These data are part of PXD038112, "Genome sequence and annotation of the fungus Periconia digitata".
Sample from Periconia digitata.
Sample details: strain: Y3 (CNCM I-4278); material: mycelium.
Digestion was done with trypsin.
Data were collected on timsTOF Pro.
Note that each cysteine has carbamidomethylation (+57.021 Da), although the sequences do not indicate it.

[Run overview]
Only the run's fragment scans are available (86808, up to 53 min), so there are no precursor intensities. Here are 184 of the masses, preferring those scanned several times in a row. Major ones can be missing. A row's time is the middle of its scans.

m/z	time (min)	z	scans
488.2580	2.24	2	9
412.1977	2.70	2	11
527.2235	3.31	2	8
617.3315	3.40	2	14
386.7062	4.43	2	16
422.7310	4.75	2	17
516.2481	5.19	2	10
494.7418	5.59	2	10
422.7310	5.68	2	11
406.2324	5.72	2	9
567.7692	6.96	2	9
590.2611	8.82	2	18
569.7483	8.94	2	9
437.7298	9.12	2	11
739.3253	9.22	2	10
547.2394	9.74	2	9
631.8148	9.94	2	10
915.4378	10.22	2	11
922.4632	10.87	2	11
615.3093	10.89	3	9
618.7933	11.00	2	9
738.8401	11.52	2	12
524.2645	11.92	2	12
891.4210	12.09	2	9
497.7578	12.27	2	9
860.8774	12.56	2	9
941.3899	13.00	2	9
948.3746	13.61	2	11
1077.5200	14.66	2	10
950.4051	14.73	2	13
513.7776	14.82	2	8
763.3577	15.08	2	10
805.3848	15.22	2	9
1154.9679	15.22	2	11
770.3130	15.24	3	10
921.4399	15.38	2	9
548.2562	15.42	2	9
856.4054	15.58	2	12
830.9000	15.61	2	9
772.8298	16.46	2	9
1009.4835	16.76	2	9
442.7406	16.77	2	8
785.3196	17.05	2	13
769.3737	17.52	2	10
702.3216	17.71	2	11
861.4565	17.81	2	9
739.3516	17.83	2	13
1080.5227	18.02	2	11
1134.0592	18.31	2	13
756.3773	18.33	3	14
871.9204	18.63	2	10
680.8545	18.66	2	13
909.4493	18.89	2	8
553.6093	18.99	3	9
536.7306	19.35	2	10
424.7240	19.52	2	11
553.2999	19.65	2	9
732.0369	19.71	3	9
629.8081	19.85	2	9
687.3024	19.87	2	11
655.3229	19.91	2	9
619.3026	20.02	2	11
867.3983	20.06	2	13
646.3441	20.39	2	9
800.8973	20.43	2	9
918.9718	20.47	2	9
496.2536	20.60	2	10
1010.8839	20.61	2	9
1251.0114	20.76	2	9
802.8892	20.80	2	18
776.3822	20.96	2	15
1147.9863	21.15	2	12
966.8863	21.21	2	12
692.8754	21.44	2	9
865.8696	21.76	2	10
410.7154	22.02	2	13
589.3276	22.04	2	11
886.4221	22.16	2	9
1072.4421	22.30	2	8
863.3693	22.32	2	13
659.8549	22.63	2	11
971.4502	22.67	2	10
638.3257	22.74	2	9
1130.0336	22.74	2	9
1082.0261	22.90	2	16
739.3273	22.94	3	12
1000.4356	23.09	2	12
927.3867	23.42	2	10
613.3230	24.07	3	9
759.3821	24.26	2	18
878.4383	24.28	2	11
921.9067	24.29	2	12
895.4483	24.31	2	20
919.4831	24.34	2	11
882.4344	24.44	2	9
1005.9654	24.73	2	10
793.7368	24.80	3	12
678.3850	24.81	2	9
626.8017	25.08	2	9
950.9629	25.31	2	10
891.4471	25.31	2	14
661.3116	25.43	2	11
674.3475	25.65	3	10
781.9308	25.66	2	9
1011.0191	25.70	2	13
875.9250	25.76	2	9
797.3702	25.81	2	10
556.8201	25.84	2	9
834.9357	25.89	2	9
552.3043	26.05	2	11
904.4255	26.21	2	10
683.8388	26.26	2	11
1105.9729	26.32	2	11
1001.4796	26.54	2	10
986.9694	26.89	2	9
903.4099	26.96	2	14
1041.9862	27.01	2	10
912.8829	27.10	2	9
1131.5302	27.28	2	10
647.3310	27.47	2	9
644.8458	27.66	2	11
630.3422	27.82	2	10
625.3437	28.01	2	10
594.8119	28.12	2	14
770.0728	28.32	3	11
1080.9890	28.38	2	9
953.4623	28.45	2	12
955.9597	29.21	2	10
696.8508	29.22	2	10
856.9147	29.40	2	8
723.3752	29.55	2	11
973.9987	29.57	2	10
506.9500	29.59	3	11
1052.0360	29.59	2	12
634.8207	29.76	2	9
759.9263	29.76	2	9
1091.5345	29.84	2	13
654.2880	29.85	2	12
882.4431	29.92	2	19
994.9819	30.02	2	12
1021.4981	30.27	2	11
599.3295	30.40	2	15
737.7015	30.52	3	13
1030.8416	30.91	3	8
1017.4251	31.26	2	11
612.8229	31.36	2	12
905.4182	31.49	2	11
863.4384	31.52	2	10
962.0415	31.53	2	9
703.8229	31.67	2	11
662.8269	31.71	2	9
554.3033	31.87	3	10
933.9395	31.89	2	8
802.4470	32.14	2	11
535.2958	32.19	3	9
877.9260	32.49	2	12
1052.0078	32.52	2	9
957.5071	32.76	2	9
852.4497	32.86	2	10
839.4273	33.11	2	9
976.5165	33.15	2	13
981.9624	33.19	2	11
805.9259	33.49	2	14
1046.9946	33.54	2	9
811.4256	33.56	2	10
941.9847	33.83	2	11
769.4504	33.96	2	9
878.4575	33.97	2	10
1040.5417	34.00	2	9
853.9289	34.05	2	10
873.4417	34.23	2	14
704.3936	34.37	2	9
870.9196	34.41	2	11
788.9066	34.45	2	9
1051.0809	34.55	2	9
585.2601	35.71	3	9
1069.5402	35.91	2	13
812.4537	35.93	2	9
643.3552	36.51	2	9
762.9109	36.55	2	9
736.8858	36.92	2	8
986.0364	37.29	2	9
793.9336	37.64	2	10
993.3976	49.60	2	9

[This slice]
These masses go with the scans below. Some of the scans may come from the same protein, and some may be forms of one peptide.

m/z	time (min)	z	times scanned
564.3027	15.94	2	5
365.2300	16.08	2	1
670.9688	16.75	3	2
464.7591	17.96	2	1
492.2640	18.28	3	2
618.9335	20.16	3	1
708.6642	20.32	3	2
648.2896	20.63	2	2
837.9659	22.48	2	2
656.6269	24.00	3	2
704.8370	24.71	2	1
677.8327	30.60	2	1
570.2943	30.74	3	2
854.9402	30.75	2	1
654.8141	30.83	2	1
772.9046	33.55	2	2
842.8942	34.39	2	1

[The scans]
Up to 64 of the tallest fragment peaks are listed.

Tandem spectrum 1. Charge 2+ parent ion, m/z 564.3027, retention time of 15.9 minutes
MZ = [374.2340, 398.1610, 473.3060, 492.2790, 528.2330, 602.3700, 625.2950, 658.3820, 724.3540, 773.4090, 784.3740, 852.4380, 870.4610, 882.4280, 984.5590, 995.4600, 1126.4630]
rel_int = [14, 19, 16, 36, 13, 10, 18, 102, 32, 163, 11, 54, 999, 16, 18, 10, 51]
Ions assigned: 374.2340 is y3 +QVK, 473.3060 is y4 +V, 658.3820 is y6 +GQ, 773.4090 is y7 +D, 870.4610 is y8 +P, 492.2790 is y9 2+ +L, 882.4280 is b9, 852.4380 is y8-H2O, 398.1610 is internal-PDGQ
Candidates:
* SGLPDGQVQVK (99%)

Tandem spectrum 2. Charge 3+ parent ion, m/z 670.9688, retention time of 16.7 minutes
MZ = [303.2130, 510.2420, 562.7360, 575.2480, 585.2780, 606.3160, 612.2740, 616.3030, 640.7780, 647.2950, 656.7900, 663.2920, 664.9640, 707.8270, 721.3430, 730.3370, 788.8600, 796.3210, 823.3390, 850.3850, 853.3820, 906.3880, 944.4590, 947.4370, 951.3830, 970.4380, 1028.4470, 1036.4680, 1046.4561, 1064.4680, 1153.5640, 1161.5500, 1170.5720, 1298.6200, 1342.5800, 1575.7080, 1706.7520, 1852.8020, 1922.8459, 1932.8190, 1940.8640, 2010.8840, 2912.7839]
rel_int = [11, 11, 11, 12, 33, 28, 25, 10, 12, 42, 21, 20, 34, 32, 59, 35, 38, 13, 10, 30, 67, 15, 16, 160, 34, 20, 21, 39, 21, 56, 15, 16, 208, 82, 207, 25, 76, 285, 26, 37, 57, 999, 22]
Ions assigned: 303.2130 is y2 +KR, 606.3160 is y5 +STD, 721.3430 is y6 +D, 850.3850 is y7 +E, 947.4370 is y8 +P, 1298.6200 is y11 +HTL, 788.8600 is y13 2+ +YD, 853.3820 is y14 2+ +E, 1852.8020 is y15 +F, 970.4380 is y16 2+ +S, 951.3830 is b8, 1064.4680 is b9 +L, 1922.8459 is y16-NH3, 1046.4561 is b9-H2O, 1036.4680 is a9, 664.9640 is p-H2O 3+, 2010.8840 is p
Candidates:
* ASFEYDHTLPEDSTDKR (99%)

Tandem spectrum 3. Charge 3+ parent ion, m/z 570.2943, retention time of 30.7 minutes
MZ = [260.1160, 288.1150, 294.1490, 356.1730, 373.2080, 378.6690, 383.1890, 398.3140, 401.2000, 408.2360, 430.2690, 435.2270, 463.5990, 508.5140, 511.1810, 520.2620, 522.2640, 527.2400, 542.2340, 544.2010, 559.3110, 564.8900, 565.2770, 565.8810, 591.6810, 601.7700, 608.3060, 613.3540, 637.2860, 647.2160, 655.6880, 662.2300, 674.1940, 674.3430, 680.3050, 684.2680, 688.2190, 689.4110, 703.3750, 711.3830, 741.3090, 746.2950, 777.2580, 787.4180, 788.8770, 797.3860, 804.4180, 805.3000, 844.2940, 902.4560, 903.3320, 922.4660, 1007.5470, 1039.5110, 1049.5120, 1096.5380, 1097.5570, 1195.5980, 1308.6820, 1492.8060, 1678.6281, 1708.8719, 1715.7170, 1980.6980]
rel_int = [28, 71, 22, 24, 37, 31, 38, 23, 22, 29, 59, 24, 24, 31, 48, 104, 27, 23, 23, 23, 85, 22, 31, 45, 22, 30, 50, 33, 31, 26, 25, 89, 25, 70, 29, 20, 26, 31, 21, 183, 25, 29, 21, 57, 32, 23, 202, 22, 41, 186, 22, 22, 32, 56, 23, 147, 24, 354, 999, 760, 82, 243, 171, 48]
Ions assigned: 430.2690 is y4, 559.3110 is y5 +E, 674.3430 is y6 +D, 787.4180 is y7 +I, 902.4560 is y8 +D, 1039.5110 is y9 +H, 520.2620 is y9 2+, 1096.5380 is y10 +G, 1195.5980 is y11 +V, 1308.6820 is y12 +L, 711.3830 is y13 2+ +L, 1492.8060 is y14 +A, 804.4180 is y15 2+ +D, 288.1150 is b3 +TDA, 401.2000 is b4 +L, 613.3540 is b6 +LV, 922.4660 is b9 +GHD, 383.1890 is b4-H2O, 373.2080 is a4, 1708.8719 is p
Candidates:
* TDALLVGHDIDEAIAR (99%)

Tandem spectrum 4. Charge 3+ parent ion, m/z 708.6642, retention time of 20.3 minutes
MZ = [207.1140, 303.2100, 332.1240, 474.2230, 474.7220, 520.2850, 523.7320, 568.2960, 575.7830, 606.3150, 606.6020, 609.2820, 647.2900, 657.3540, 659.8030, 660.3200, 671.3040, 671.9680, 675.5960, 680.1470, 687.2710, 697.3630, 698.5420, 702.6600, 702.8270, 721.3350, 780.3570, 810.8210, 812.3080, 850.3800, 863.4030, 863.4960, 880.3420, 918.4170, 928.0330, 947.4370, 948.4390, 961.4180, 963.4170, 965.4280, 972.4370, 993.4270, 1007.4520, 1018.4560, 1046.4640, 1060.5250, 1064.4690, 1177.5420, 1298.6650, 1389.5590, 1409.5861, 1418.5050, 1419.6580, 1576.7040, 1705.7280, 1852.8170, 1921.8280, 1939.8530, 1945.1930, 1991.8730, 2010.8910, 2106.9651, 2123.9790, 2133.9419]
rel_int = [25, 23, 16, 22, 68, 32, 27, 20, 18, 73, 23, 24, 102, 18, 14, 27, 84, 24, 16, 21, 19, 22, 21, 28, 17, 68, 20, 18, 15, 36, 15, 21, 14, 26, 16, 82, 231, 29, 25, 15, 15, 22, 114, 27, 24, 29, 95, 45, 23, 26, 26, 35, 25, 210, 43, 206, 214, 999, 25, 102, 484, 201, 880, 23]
Relative to scan 2, this peptide measures about 113.09 Da heavier. Shared peaks include scan 2's y2, y5, y6, y7, y8 and y15. Moved by the same mass: scan 2's b8 to 1064.4690 (b9 here), b9 to 1177.5420 (b10 here).
Ions assigned: 303.2100 is y2 +KR, 606.3150 is y5 +STD, 721.3350 is y6 +D, 850.3800 is y7 +E, 947.4370 is y8 +P, 474.2230 is y8 2+, 1060.5250 is y9 +L, 1576.7040 is y13, 1705.7280 is y14 +E, 1852.8170 is y15 +F, 1939.8530 is y16 +S, 647.2900 is y16 3+, 2010.8910 is y17 +A, 963.4170 is b8, 1064.4690 is b9 +T, 1177.5420 is b10 +L, 780.3570 is y13-NH3 2+, 918.4170 is y15-NH3 2+, 1921.8280 is y16-H2O, 961.4180 is y16-H2O 2+, 1046.4640 is b9-H2O, 523.7320 is b9-H2O 2+, 702.6600 is p-H2O 3+, 2123.9790 is p
Candidates:
* IASFEYDHTLPEDSTDKR (99%)

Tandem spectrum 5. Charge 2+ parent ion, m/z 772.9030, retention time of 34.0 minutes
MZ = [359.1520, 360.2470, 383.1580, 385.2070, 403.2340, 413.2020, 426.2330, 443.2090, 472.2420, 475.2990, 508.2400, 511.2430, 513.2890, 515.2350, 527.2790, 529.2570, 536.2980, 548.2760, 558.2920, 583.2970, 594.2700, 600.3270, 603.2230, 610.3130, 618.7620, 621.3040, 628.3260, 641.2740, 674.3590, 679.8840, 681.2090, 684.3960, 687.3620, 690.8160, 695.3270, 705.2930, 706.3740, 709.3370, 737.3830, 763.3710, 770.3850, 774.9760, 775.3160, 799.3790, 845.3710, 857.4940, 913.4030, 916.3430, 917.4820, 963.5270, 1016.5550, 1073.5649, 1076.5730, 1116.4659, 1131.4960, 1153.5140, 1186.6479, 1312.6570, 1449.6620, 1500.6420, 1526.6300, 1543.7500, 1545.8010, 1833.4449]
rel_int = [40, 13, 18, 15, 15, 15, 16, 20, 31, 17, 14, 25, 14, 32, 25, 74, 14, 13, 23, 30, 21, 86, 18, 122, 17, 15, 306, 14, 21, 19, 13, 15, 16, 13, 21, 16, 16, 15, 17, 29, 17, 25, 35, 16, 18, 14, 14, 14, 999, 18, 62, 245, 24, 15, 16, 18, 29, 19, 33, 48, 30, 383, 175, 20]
Ions assigned: 917.4820 is y8, 1016.5550 is y9 +V, 1073.5649 is y10 +G, 1186.6479 is y11 +L, 359.1520 is b4, 472.2420 is b5 +L, 529.2570 is b6 +G, 628.3260 is b7 +V, 511.2430 is b6-H2O, 610.3130 is b7-H2O, 600.3270 is a7, 385.2070 is internal-DLGV, 558.2920 is internal-PDFVV
Candidates:
* TAADLGVPDFVVNAR (90%)

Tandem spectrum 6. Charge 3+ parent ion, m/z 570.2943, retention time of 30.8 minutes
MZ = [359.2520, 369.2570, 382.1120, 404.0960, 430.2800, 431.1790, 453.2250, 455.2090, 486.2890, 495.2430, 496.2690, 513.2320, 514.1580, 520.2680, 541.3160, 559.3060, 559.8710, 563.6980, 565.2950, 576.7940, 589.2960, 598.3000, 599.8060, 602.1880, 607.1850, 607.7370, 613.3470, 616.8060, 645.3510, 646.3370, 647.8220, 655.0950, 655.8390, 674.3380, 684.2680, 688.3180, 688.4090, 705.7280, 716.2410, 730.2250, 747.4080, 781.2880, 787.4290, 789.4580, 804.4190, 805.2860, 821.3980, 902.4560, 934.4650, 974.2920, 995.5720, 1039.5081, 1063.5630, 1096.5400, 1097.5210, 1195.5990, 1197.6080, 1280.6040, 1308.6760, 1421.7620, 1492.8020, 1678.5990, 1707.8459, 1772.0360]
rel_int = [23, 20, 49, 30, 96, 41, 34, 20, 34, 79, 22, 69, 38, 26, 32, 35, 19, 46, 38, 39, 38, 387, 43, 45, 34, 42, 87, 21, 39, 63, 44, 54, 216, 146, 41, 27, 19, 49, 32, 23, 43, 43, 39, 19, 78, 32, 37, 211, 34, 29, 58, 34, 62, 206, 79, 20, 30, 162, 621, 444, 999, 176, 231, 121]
The same precursor as scan 3 and at about the same time. Shared peaks include that scan's y8, y9, y9 2+, y10, y11, y12, y14 and y15 2+.
Ions assigned: 430.2800 is y4, 559.3060 is y5 +E, 674.3380 is y6 +D, 787.4290 is y7 +I, 902.4560 is y8 +D, 1039.5081 is y9 +H, 520.2680 is y9 2+, 1096.5400 is y10 +G, 1195.5990 is y11 +V, 598.3000 is y11 2+, 1308.6760 is y12 +L, 1421.7620 is y13 +L, 1492.8020 is y14 +A, 804.4190 is y15 2+ +D, 613.3470 is b6, 541.3160 is y5-H2O, 589.2960 is y11-H2O 2+, 646.3370 is y12-NH3 2+, 496.2690 is b5-H2O
Candidates:
* TDALLVGHDIDEAIAR (99%)

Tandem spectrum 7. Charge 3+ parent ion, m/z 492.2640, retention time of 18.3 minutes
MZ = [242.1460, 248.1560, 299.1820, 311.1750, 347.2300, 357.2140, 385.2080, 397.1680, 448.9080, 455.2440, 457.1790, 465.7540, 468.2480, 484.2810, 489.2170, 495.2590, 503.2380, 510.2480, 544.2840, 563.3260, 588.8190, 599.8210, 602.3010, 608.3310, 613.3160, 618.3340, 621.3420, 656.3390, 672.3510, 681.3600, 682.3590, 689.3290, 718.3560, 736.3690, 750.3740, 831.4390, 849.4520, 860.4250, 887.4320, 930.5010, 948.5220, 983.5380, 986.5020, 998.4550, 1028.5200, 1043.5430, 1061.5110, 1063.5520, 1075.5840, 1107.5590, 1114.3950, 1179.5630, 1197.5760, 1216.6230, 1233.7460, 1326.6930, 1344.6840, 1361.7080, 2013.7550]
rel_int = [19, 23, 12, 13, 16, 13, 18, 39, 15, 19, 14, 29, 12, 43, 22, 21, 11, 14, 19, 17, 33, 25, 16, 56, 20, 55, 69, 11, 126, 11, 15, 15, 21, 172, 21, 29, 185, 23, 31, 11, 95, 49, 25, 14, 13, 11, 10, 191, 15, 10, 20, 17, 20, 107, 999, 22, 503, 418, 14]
Ions assigned: 248.1560 is y2 +TK, 347.2300 is y3 +V, 484.2810 is y4 +H, 621.3420 is y5 +H, 311.1750 is y5 2+, 736.3690 is y6 +D, 849.4520 is y7 +I, 948.5220 is y8 +V, 1063.5520 is y9 +D, 588.8190 is y10 2+ +I, 1361.7080 is y12 +QG, 681.3600 is y12 2+, 242.1460 is b2 +IQ, 718.3560 is y6-H2O, 831.4390 is y7-H2O, 930.5010 is y8-H2O, 465.7540 is y8-H2O 2+, 1216.6230 is y11-NH3, 1344.6840 is y12-NH3, 672.3510 is y12-H2O 2+, 510.2480 is b5-NH3, 608.3310 is b6-H2O, 656.3390 is b12-NH3 2+, 385.2080 is internal-GIDV, 489.2170 is internal-DHHV
Candidates:
* IQGIDVIDHHVTK (99%)

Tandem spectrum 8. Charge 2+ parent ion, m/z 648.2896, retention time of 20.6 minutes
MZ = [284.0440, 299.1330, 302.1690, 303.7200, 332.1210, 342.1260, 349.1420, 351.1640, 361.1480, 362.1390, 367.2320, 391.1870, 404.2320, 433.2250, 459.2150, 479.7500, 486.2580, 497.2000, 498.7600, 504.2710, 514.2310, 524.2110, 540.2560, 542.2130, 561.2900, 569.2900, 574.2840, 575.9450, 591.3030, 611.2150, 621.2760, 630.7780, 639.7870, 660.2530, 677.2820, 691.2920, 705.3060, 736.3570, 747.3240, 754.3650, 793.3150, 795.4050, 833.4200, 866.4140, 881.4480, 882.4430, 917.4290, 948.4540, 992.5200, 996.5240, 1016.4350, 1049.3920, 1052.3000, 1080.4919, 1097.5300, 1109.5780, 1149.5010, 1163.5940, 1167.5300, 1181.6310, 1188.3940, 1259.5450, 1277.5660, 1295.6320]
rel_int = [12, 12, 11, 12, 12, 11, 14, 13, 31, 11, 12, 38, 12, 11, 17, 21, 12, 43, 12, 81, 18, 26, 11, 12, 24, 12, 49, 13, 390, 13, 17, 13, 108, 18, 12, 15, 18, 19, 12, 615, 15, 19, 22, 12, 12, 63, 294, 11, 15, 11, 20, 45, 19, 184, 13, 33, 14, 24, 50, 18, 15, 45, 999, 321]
Ions assigned: 391.1870 is y3 +ESR, 504.2710 is y4 +L, 591.3030 is y5 +S, 754.3650 is y6 +Y, 917.4290 is y7 +Y, 459.2150 is y7 2+, 1080.4919 is y8 +Y, 1167.5300 is y9 +S, 542.2130 is b4, 486.2580 is y4-H2O, 574.2840 is y5-NH3, 736.3570 is y6-H2O, 1149.5010 is y9-H2O, 361.1480 is b3-H2O, 362.1390 is b3-NH3, 524.2110 is b4-H2O, 1016.4350 is b8-H2O, 351.1640 is a3, 639.7870 is p-NH3 2+
Candidates:
* QSYYYSLESR (99%)

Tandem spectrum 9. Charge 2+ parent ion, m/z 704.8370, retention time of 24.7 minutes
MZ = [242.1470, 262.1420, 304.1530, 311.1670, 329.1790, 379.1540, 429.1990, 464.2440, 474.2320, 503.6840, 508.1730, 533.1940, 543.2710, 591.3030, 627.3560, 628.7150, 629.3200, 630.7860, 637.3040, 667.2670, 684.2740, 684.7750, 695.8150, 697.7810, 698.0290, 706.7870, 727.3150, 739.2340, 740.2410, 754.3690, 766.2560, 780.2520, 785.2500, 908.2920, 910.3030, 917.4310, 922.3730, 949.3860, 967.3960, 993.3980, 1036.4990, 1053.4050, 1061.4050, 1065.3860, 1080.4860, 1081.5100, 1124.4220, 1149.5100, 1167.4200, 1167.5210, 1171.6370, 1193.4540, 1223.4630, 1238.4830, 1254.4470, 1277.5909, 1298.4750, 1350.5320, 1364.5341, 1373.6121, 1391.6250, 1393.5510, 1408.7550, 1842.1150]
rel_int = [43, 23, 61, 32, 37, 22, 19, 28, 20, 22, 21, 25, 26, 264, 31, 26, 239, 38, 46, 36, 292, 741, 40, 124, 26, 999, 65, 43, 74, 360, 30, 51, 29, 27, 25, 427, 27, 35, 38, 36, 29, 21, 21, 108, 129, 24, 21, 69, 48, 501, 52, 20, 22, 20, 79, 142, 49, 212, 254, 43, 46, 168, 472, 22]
Compared with scan 8, this peptide measures about 113.09 Da heavier. Shared peaks include scan 8's y5, y6, y7, y8 and y9.
Ions assigned: 591.3030 is y5, 754.3690 is y6 +Y, 917.4310 is y7 +Y, 1080.4860 is y8 +Y, 1167.5210 is y9 +S, 242.1470 is b2 +LQ, 329.1790 is b3 +S, 1149.5100 is y9-H2O, 1277.5909 is y10-H2O, 311.1670 is b3-H2O, 474.2320 is b4-H2O, 637.3040 is b5-H2O
Candidates:
* LQSYYYSLESR (99%)

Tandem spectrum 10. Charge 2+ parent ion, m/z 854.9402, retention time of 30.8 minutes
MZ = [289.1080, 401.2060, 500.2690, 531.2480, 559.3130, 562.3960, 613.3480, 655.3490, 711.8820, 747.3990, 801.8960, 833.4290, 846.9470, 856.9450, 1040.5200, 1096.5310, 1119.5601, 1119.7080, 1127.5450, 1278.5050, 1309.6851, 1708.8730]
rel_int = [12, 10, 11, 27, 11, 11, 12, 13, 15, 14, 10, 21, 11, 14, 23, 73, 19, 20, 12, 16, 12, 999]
Same neutral mass as scan 3, in a different charge state and at about the same time. Recurring here: that scan's b4, b6, y5 and y10.
Ions assigned: 559.3130 is y5, 1096.5310 is y10, 401.2060 is b4, 613.3480 is b6 +LV
Candidates:
* TDALLVGHDIDEAIAR (60%)

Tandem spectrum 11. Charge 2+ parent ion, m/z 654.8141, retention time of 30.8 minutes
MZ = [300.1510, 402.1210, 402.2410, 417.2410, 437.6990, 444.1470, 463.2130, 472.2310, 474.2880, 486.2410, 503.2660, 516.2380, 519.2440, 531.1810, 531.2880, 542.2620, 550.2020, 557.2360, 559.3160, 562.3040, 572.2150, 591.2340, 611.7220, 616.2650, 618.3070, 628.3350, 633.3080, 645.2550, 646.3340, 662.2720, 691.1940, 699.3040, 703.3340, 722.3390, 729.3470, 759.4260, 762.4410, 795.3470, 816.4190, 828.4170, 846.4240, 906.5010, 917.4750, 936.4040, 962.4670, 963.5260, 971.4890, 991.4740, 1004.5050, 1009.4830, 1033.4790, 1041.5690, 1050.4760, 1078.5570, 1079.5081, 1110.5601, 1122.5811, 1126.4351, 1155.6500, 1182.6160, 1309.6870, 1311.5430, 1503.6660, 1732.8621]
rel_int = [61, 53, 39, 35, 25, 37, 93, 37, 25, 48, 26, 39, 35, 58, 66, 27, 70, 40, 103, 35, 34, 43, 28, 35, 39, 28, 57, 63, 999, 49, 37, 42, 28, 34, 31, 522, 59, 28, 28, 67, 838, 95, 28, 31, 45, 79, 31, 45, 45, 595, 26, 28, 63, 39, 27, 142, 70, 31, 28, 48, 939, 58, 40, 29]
Ions assigned: 402.2410 is y4, 531.2880 is y5 +E, 846.4240 is y8 +SID, 1009.4830 is y9 +Y, 1122.5811 is y10 +L, 300.1510 is b3 +DAL, 463.2130 is b4 +Y, 828.4170 is y8-H2O, 991.4740 is y9-H2O
Candidates:
* DALYSIDEAVGR (55%)

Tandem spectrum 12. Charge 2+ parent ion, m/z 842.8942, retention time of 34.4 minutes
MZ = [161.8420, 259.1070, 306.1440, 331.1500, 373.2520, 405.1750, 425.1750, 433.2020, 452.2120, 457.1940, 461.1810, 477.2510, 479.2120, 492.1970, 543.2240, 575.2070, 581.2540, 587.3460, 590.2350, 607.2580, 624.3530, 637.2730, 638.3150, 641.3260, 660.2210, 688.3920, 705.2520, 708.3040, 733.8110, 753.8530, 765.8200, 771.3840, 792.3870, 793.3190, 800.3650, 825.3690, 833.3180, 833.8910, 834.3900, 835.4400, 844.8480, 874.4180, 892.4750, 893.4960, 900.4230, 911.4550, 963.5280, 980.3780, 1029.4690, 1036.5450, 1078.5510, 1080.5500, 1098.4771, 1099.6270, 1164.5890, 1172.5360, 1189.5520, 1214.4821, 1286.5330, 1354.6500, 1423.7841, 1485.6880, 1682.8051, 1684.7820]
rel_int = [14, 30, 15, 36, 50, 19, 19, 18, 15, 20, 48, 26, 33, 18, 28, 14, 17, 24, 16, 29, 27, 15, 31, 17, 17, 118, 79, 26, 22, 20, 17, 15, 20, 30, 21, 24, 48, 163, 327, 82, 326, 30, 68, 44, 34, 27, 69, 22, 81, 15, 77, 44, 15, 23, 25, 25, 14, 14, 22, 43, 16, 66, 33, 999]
Ions assigned: 373.2520 is y3 +VVR, 587.3460 is y5 +DV, 688.3920 is y6 +T, 892.4750 is y8 +GF, 963.5280 is y9 +A, 1078.5510 is y10 +D, 1354.6500 is y12 +FE, 1485.6880 is y13 +M, 331.1500 is b3 +QAM, 607.2580 is b5 +FE, 793.3190 is b7 +DA, 1098.4771 is b10 +GFT, 461.1810 is b4-NH3, 590.2350 is b5-NH3, 705.2520 is b6-NH3, 833.3180 is b8-NH3, 980.3780 is b9-NH3, 833.8910 is p-H2O 2+, 834.3900 is p-NH3 2+, 1684.7820 is p, 306.1440 is internal-GFT
Candidates:
* QAMFEDAGFTDVVVR (99%)

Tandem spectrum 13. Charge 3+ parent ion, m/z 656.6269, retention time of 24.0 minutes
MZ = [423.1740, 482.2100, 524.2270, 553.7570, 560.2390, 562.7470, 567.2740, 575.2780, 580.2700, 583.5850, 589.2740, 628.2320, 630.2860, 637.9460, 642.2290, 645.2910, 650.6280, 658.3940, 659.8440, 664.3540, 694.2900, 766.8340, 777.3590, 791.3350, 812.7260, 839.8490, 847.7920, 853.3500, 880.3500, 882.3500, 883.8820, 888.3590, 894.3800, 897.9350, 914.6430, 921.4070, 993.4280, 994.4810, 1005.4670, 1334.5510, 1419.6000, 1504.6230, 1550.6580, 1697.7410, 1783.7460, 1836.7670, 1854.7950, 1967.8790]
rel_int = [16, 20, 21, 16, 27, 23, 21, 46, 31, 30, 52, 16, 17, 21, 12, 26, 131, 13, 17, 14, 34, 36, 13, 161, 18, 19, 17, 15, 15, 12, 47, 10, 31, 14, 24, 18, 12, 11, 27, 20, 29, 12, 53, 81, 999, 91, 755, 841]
Compared with scan 4, this peptide measures about 156.11 Da lighter. Shifted by that mass: that scan's y8 to 791.3350 (y7 here), y16 to 1783.7460 (y15 here), y17 to 1854.7950 (y16 here).
Ions assigned: 694.2900 is y6, 791.3350 is y7 +P, 1005.4670 is y9 +TL, 1783.7460 is y15, 1854.7950 is y16 +A, 482.2100 is b8 2+, 589.2740 is b10 2+ +TL, 839.8490 is y14-H2O 2+, 1836.7670 is y16-H2O, 580.2700 is b10-H2O 2+, 650.6280 is p-H2O 3+, 1967.8790 is p
Candidates:
* IASFEYDHTLPEDSTDK (90%)

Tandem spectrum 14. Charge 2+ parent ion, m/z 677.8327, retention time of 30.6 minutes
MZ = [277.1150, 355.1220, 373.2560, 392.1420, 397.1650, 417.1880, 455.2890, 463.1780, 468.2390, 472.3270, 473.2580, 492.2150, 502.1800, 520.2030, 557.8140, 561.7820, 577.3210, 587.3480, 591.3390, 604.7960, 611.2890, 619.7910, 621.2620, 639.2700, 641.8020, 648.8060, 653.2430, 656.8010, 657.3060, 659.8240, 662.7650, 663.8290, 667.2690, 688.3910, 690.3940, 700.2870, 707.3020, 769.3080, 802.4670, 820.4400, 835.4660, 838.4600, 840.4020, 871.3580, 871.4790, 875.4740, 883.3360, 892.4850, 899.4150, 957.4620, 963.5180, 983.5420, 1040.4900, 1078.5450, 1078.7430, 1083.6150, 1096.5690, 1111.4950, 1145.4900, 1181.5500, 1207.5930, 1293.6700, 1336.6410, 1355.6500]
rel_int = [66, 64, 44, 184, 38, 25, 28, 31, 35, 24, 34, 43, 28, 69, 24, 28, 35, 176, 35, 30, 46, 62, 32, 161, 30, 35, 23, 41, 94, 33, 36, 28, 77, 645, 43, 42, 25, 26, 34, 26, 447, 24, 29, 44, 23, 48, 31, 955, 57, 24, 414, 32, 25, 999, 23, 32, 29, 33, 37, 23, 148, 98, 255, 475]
Compared with scan 12, this peptide measures about 330.12 Da lighter. Recurring here: that scan's y3, y5, y6, y8, y9 and y10.
Ions assigned: 373.2560 is y3 +VVR, 472.3270 is y4 +V, 587.3480 is y5 +D, 688.3910 is y6 +T, 835.4660 is y7 +F, 892.4850 is y8 +G, 963.5180 is y9 +A, 1078.5450 is y10 +D, 1207.5930 is y11 +E, 277.1150 is b2 +FE, 392.1420 is b3 +D, 463.1780 is b4 +A, 520.2030 is b5 +G, 667.2690 is b6 +F, 883.3360 is b8 +TD, 455.2890 is y4-NH3, 875.4740 is y8-NH3, 473.2580 is y9-H2O 2+, 639.2700 is a6
Candidates:
* FEDAGFTDVVVR (99%)

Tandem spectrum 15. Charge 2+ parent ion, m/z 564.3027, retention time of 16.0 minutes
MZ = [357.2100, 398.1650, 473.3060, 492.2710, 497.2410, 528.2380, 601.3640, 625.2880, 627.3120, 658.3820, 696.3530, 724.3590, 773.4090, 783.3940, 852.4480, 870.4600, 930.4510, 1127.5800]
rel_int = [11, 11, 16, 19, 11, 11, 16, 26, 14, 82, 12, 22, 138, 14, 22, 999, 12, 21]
Same precursor as scan 1 and at about the same time. Recurring here: scan 1's y4, y6, y7, y8 and y9 2+.
Ions assigned: 473.3060 is y4, 601.3640 is y5 +Q, 658.3820 is y6 +G, 773.4090 is y7 +D, 870.4600 is y8 +P, 492.2710 is y9 2+ +L, 357.2100 is y3-NH3, 852.4480 is y8-H2O, 398.1650 is internal-PDGQ, 625.2880 is internal-PDGQVQ
Candidates:
* SGLPDGQVQVK (99%)

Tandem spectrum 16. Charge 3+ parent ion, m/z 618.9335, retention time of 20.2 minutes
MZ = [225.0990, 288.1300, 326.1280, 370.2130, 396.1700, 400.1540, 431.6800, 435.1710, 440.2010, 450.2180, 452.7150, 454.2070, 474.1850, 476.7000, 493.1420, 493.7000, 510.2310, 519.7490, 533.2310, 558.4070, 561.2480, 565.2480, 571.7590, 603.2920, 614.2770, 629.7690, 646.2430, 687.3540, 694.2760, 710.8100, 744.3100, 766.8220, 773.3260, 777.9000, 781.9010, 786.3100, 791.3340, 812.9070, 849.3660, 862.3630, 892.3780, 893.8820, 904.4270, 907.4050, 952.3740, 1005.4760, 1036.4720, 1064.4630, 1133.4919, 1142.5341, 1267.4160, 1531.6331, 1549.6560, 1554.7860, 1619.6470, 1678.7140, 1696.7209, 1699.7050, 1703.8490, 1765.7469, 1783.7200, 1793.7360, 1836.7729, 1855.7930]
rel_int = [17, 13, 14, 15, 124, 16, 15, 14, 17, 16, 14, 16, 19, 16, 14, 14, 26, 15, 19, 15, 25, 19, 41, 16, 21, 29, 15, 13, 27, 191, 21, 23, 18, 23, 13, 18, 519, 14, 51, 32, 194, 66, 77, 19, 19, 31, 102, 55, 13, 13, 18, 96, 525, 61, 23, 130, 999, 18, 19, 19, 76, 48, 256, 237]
Against scan 13, this peptide measures about 113.08 Da lighter. Shared peaks include that scan's y6, y7, y9 and y15.
Ions assigned: 450.2180 is y4, 565.2480 is y5 +D, 694.2760 is y6 +E, 791.3340 is y7 +P, 396.1700 is y7 2+, 904.4270 is y8 +L, 452.7150 is y8 2+, 1005.4760 is y9 +T, 1142.5341 is y10 +H, 571.7590 is y10 2+, 710.8100 is y12 2+ +YD, 1549.6560 is y13 +E, 1696.7209 is y14 +F, 1783.7200 is y15 +S, 892.3780 is y15 2+, 1064.4630 is b9, 773.3260 is y7-H2O, 1531.6331 is y13-H2O, 766.8220 is y13-NH3 2+, 1678.7140 is y14-H2O, 1765.7469 is y15-H2O, 288.1300 is b3-H2O, 1036.4720 is a9
Candidates:
* ASFEYDHTLPEDSTDK (99%)

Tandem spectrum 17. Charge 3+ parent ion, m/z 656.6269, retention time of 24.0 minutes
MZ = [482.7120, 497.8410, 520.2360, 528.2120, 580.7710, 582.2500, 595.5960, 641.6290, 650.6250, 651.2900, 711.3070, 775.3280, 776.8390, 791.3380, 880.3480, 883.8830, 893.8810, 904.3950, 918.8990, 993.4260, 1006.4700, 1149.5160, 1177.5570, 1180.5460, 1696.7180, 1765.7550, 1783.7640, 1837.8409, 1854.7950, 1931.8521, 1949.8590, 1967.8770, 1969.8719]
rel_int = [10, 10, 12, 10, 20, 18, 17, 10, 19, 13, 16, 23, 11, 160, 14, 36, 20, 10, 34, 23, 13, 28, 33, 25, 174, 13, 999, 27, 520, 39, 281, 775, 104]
The same precursor as scan 13 and at about the same time. The peaks in common include that scan's y7, y15 and y16.
Ions assigned: 791.3380 is y7, 775.3280 is y13 2+, 1696.7180 is y14 +F, 1783.7640 is y15 +S, 1854.7950 is y16 +A, 1177.5570 is b10, 1765.7550 is y15-H2O, 883.8830 is y15-NH3 2+, 918.8990 is y16-H2O 2+, 650.6250 is p-H2O 3+, 1967.8770 is p
Candidates:
* IASFEYDHTLPEDSTDK (90%)

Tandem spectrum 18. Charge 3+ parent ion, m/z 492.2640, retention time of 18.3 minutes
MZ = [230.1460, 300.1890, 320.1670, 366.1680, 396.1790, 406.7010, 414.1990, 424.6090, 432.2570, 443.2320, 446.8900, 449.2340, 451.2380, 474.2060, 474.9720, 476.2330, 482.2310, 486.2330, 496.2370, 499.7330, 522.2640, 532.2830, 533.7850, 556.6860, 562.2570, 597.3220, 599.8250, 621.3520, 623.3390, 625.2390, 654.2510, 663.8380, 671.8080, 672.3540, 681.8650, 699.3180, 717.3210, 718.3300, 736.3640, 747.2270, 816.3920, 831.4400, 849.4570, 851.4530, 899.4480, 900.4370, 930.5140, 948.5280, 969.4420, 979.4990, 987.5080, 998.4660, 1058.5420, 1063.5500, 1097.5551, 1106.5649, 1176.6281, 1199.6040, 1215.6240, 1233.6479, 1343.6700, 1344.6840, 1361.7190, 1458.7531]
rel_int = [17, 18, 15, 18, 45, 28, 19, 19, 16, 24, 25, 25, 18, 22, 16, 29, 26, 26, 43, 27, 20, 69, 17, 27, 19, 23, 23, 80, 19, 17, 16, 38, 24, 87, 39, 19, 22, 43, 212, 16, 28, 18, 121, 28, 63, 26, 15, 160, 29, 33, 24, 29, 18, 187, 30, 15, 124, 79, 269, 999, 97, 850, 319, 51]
Same precursor as scan 7 and at about the same time. Shared peaks include that scan's y5, y6, y7, y8, y9 and y12.
Ions assigned: 621.3520 is y5, 736.3640 is y6 +D, 849.4570 is y7 +I, 948.5280 is y8 +V, 1063.5500 is y9 +D, 532.2830 is y9 2+, 1176.6281 is y10 +I, 1233.6479 is y11 +G, 1361.7190 is y12 +Q, 230.1460 is y2-H2O, 831.4400 is y7-H2O, 930.5140 is y8-H2O, 1215.6240 is y11-H2O, 1344.6840 is y12-NH3, 672.3540 is y12-H2O 2+, 414.1990 is internal-QGID
Candidates:
* IQGIDVIDHHVTK (99%)

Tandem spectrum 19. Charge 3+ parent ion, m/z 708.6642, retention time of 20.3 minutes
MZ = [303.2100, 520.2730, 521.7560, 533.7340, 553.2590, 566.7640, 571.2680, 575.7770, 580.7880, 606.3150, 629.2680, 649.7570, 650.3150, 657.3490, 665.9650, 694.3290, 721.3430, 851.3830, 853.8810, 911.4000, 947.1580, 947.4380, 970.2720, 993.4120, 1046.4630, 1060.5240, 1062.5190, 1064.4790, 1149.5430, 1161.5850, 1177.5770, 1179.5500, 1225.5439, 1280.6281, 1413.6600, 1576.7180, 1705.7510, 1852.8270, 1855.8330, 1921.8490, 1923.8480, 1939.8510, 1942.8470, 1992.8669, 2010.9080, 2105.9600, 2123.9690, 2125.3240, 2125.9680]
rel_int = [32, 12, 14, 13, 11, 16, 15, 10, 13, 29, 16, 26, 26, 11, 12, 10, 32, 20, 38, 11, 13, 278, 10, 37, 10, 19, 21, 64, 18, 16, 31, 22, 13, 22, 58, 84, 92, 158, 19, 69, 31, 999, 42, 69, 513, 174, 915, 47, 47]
The same precursor as scan 4 and at about the same time. Shared peaks include that scan's y6, y8, y9, y13, y14, y15, y16 and y17.
Ions assigned: 303.2100 is y2 +KR, 606.3150 is y5 +STD, 721.3430 is y6 +D, 947.4380 is y8 +PE, 1060.5240 is y9 +L, 1161.5850 is y10 +T, 1413.6600 is y12 +DH, 1576.7180 is y13 +Y, 1705.7510 is y14 +E, 1852.8270 is y15 +F, 1939.8510 is y16 +S, 2010.9080 is y17 +A, 1064.4790 is b9, 853.8810 is b15 2+, 911.4000 is b16 2+ +D, 521.7560 is y9-H2O 2+, 1280.6281 is y11-H2O, 1921.8490 is y16-H2O, 1992.8669 is y17-H2O, 1046.4630 is b9-H2O, 2123.9690 is p
Candidates:
* IASFEYDHTLPEDSTDKR (99%)

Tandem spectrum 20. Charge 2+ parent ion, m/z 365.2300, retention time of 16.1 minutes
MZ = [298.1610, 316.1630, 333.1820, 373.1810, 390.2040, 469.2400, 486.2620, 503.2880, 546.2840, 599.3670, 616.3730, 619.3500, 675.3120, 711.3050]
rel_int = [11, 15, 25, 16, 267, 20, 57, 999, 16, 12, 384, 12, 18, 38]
Ions assigned: 333.1820 is y3 +GTR, 390.2040 is y4 +G, 503.2880 is y5 +L, 616.3730 is y6 +L, 316.1630 is y3-NH3, 373.1810 is y4-NH3, 486.2620 is y5-NH3
Candidates:
* LLLGGTR (95%)

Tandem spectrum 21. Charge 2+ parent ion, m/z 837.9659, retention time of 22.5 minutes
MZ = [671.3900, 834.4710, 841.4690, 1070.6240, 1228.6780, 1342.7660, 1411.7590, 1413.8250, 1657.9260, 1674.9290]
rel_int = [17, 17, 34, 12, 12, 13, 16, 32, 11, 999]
Ions assigned: 841.4690 is y9, 1070.6240 is y11 +TK, 1228.6780 is y13 +SA, 671.3900 is y14 2+ +I, 834.4710 is b8
Candidates:
* YVAISATKPGGVLEAAK (90%)

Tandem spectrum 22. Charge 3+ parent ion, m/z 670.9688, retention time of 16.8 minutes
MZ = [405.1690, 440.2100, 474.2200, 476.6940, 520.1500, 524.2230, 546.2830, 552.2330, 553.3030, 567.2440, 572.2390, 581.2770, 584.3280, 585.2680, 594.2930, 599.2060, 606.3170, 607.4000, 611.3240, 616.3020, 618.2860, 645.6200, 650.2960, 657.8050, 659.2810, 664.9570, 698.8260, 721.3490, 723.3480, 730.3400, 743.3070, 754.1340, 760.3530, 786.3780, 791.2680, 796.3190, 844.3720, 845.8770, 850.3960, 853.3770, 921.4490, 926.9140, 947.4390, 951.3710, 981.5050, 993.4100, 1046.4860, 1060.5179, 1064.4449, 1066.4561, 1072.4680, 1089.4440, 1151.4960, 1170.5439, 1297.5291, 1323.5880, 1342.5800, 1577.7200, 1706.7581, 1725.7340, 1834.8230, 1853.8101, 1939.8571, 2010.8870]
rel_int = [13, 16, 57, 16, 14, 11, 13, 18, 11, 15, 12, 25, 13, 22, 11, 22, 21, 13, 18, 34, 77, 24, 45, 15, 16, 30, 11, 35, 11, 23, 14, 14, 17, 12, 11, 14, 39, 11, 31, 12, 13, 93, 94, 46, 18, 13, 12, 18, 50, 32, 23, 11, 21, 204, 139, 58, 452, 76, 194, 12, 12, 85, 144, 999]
Same precursor as scan 2 and at about the same time. The peaks in common include scan 2's b8, b9, y5, y6, y7, y8 and y14 2+.
Ions assigned: 606.3170 is y5, 721.3490 is y6 +D, 850.3960 is y7 +E, 947.4390 is y8 +P, 474.2200 is y8 2+, 1060.5179 is y9 +L, 581.2770 is y10 2+ +T, 853.3770 is y14 2+, 926.9140 is y15 2+ +F, 1939.8571 is y16 +S, 951.3710 is b8, 1064.4449 is b9 +L, 698.8260 is y12-NH3 2+, 844.3720 is y14-H2O 2+, 1834.8230 is y15-H2O, 664.9570 is p-H2O 3+, 2010.8870 is p
Candidates:
* ASFEYDHTLPEDSTDKR (99%)

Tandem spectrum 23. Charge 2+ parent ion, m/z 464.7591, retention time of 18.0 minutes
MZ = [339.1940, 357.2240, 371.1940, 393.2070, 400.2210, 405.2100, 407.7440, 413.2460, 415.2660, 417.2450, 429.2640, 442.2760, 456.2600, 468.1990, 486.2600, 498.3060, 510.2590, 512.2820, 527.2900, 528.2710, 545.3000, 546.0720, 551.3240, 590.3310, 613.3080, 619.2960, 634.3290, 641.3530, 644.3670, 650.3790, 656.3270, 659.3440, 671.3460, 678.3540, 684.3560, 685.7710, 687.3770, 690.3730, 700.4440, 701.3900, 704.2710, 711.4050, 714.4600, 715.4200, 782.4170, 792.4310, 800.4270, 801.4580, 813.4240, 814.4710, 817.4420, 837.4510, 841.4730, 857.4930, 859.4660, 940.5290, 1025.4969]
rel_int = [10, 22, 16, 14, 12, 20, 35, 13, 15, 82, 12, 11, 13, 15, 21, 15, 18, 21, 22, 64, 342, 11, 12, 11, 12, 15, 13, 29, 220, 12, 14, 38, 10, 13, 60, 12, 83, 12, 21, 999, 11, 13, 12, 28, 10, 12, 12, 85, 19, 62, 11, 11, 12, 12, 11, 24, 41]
Ions assigned: 417.2450 is y3 +ELR, 545.3000 is y4 +Q, 644.3670 is y5 +V, 701.3900 is y6 +G, 814.4710 is y7 +L, 407.7440 is y7 2+, 512.2820 is b6, 400.2210 is y3-NH3, 527.2900 is y4-H2O, 528.2710 is y4-NH3, 684.3560 is y6-NH3
Candidates:
* GGLGVQELR (95%)

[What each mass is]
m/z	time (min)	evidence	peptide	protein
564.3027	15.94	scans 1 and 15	SGLPDGQVQVK	Methyltransferase domain-containing protein (A0A9W4UNT0)
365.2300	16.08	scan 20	LLLGGTR	Methyltransferase domain-containing protein (A0A9W4UNT0)
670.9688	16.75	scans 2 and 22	ASFEYDHTLPEDSTDKR	Methyltransferase domain-containing protein (A0A9W4UNT0)
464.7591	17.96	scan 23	GGLGVQELR	Uncharacterized protein (A0A9W4XEF1)
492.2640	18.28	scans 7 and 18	IQGIDVIDHHVTK	Methyltransferase domain-containing protein (A0A9W4UNT0)
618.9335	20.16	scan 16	ASFEYDHTLPEDSTDK	Methyltransferase domain-containing protein (A0A9W4UNT0)
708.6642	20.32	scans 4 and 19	IASFEYDHTLPEDSTDKR	Methyltransferase domain-containing protein (A0A9W4UNT0)
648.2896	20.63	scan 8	QSYYYSLESR	Methyltransferase domain-containing protein (A0A9W4UNT0)
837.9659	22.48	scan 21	YVAISATKPGGVLEAAK	Methyltransferase domain-containing protein (A0A9W4UNT0)
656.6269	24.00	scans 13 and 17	IASFEYDHTLPEDSTDK	Methyltransferase domain-containing protein (A0A9W4UNT0)
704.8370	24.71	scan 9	LQSYYYSLESR	Methyltransferase domain-containing protein (A0A9W4UNT0)
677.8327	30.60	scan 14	FEDAGFTDVVVR	Methyltransferase domain-containing protein (A0A9W4UNT0)
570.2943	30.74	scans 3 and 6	TDALLVGHDIDEAIAR	Uncharacterized protein (A0A9W4XEF1)
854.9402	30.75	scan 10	TDALLVGHDIDEAIAR (uncertain)	Uncharacterized protein (A0A9W4XEF1), if the peptide is right
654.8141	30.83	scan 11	DALYSIDEAVGR (uncertain)	Uncharacterized protein (A0A9W4XEF1), if the peptide is right
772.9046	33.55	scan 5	TAADLGVPDFVVNAR	Uncharacterized protein (A0A9W4XEF1)
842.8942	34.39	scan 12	QAMFEDAGFTDVVVR	Methyltransferase domain-containing protein (A0A9W4UNT0)

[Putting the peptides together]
- Scans 1, 2, 4, 7, 8, 9, 12, 13, 14, 15, 16, 17, 18, 19, 20, 21 and 22: 12 peptides of Methyltransferase domain-containing protein (PDIGIT_LOCUS12549, A0A9W4UNT0). These scans cover residues 17-27, 32-38, 98-110, 118-128, 175-192, 217-231 and 282-298 of its 300 residues.
- Scans 3, 5, 6 and 23: 3 peptides of Uncharacterized protein (PDIGIT_LOCUS1872, A0A9W4XEF1). These scans cover residues 216-246 and 295-303 of its 343 residues. Scans 10 and 11 may belong here too.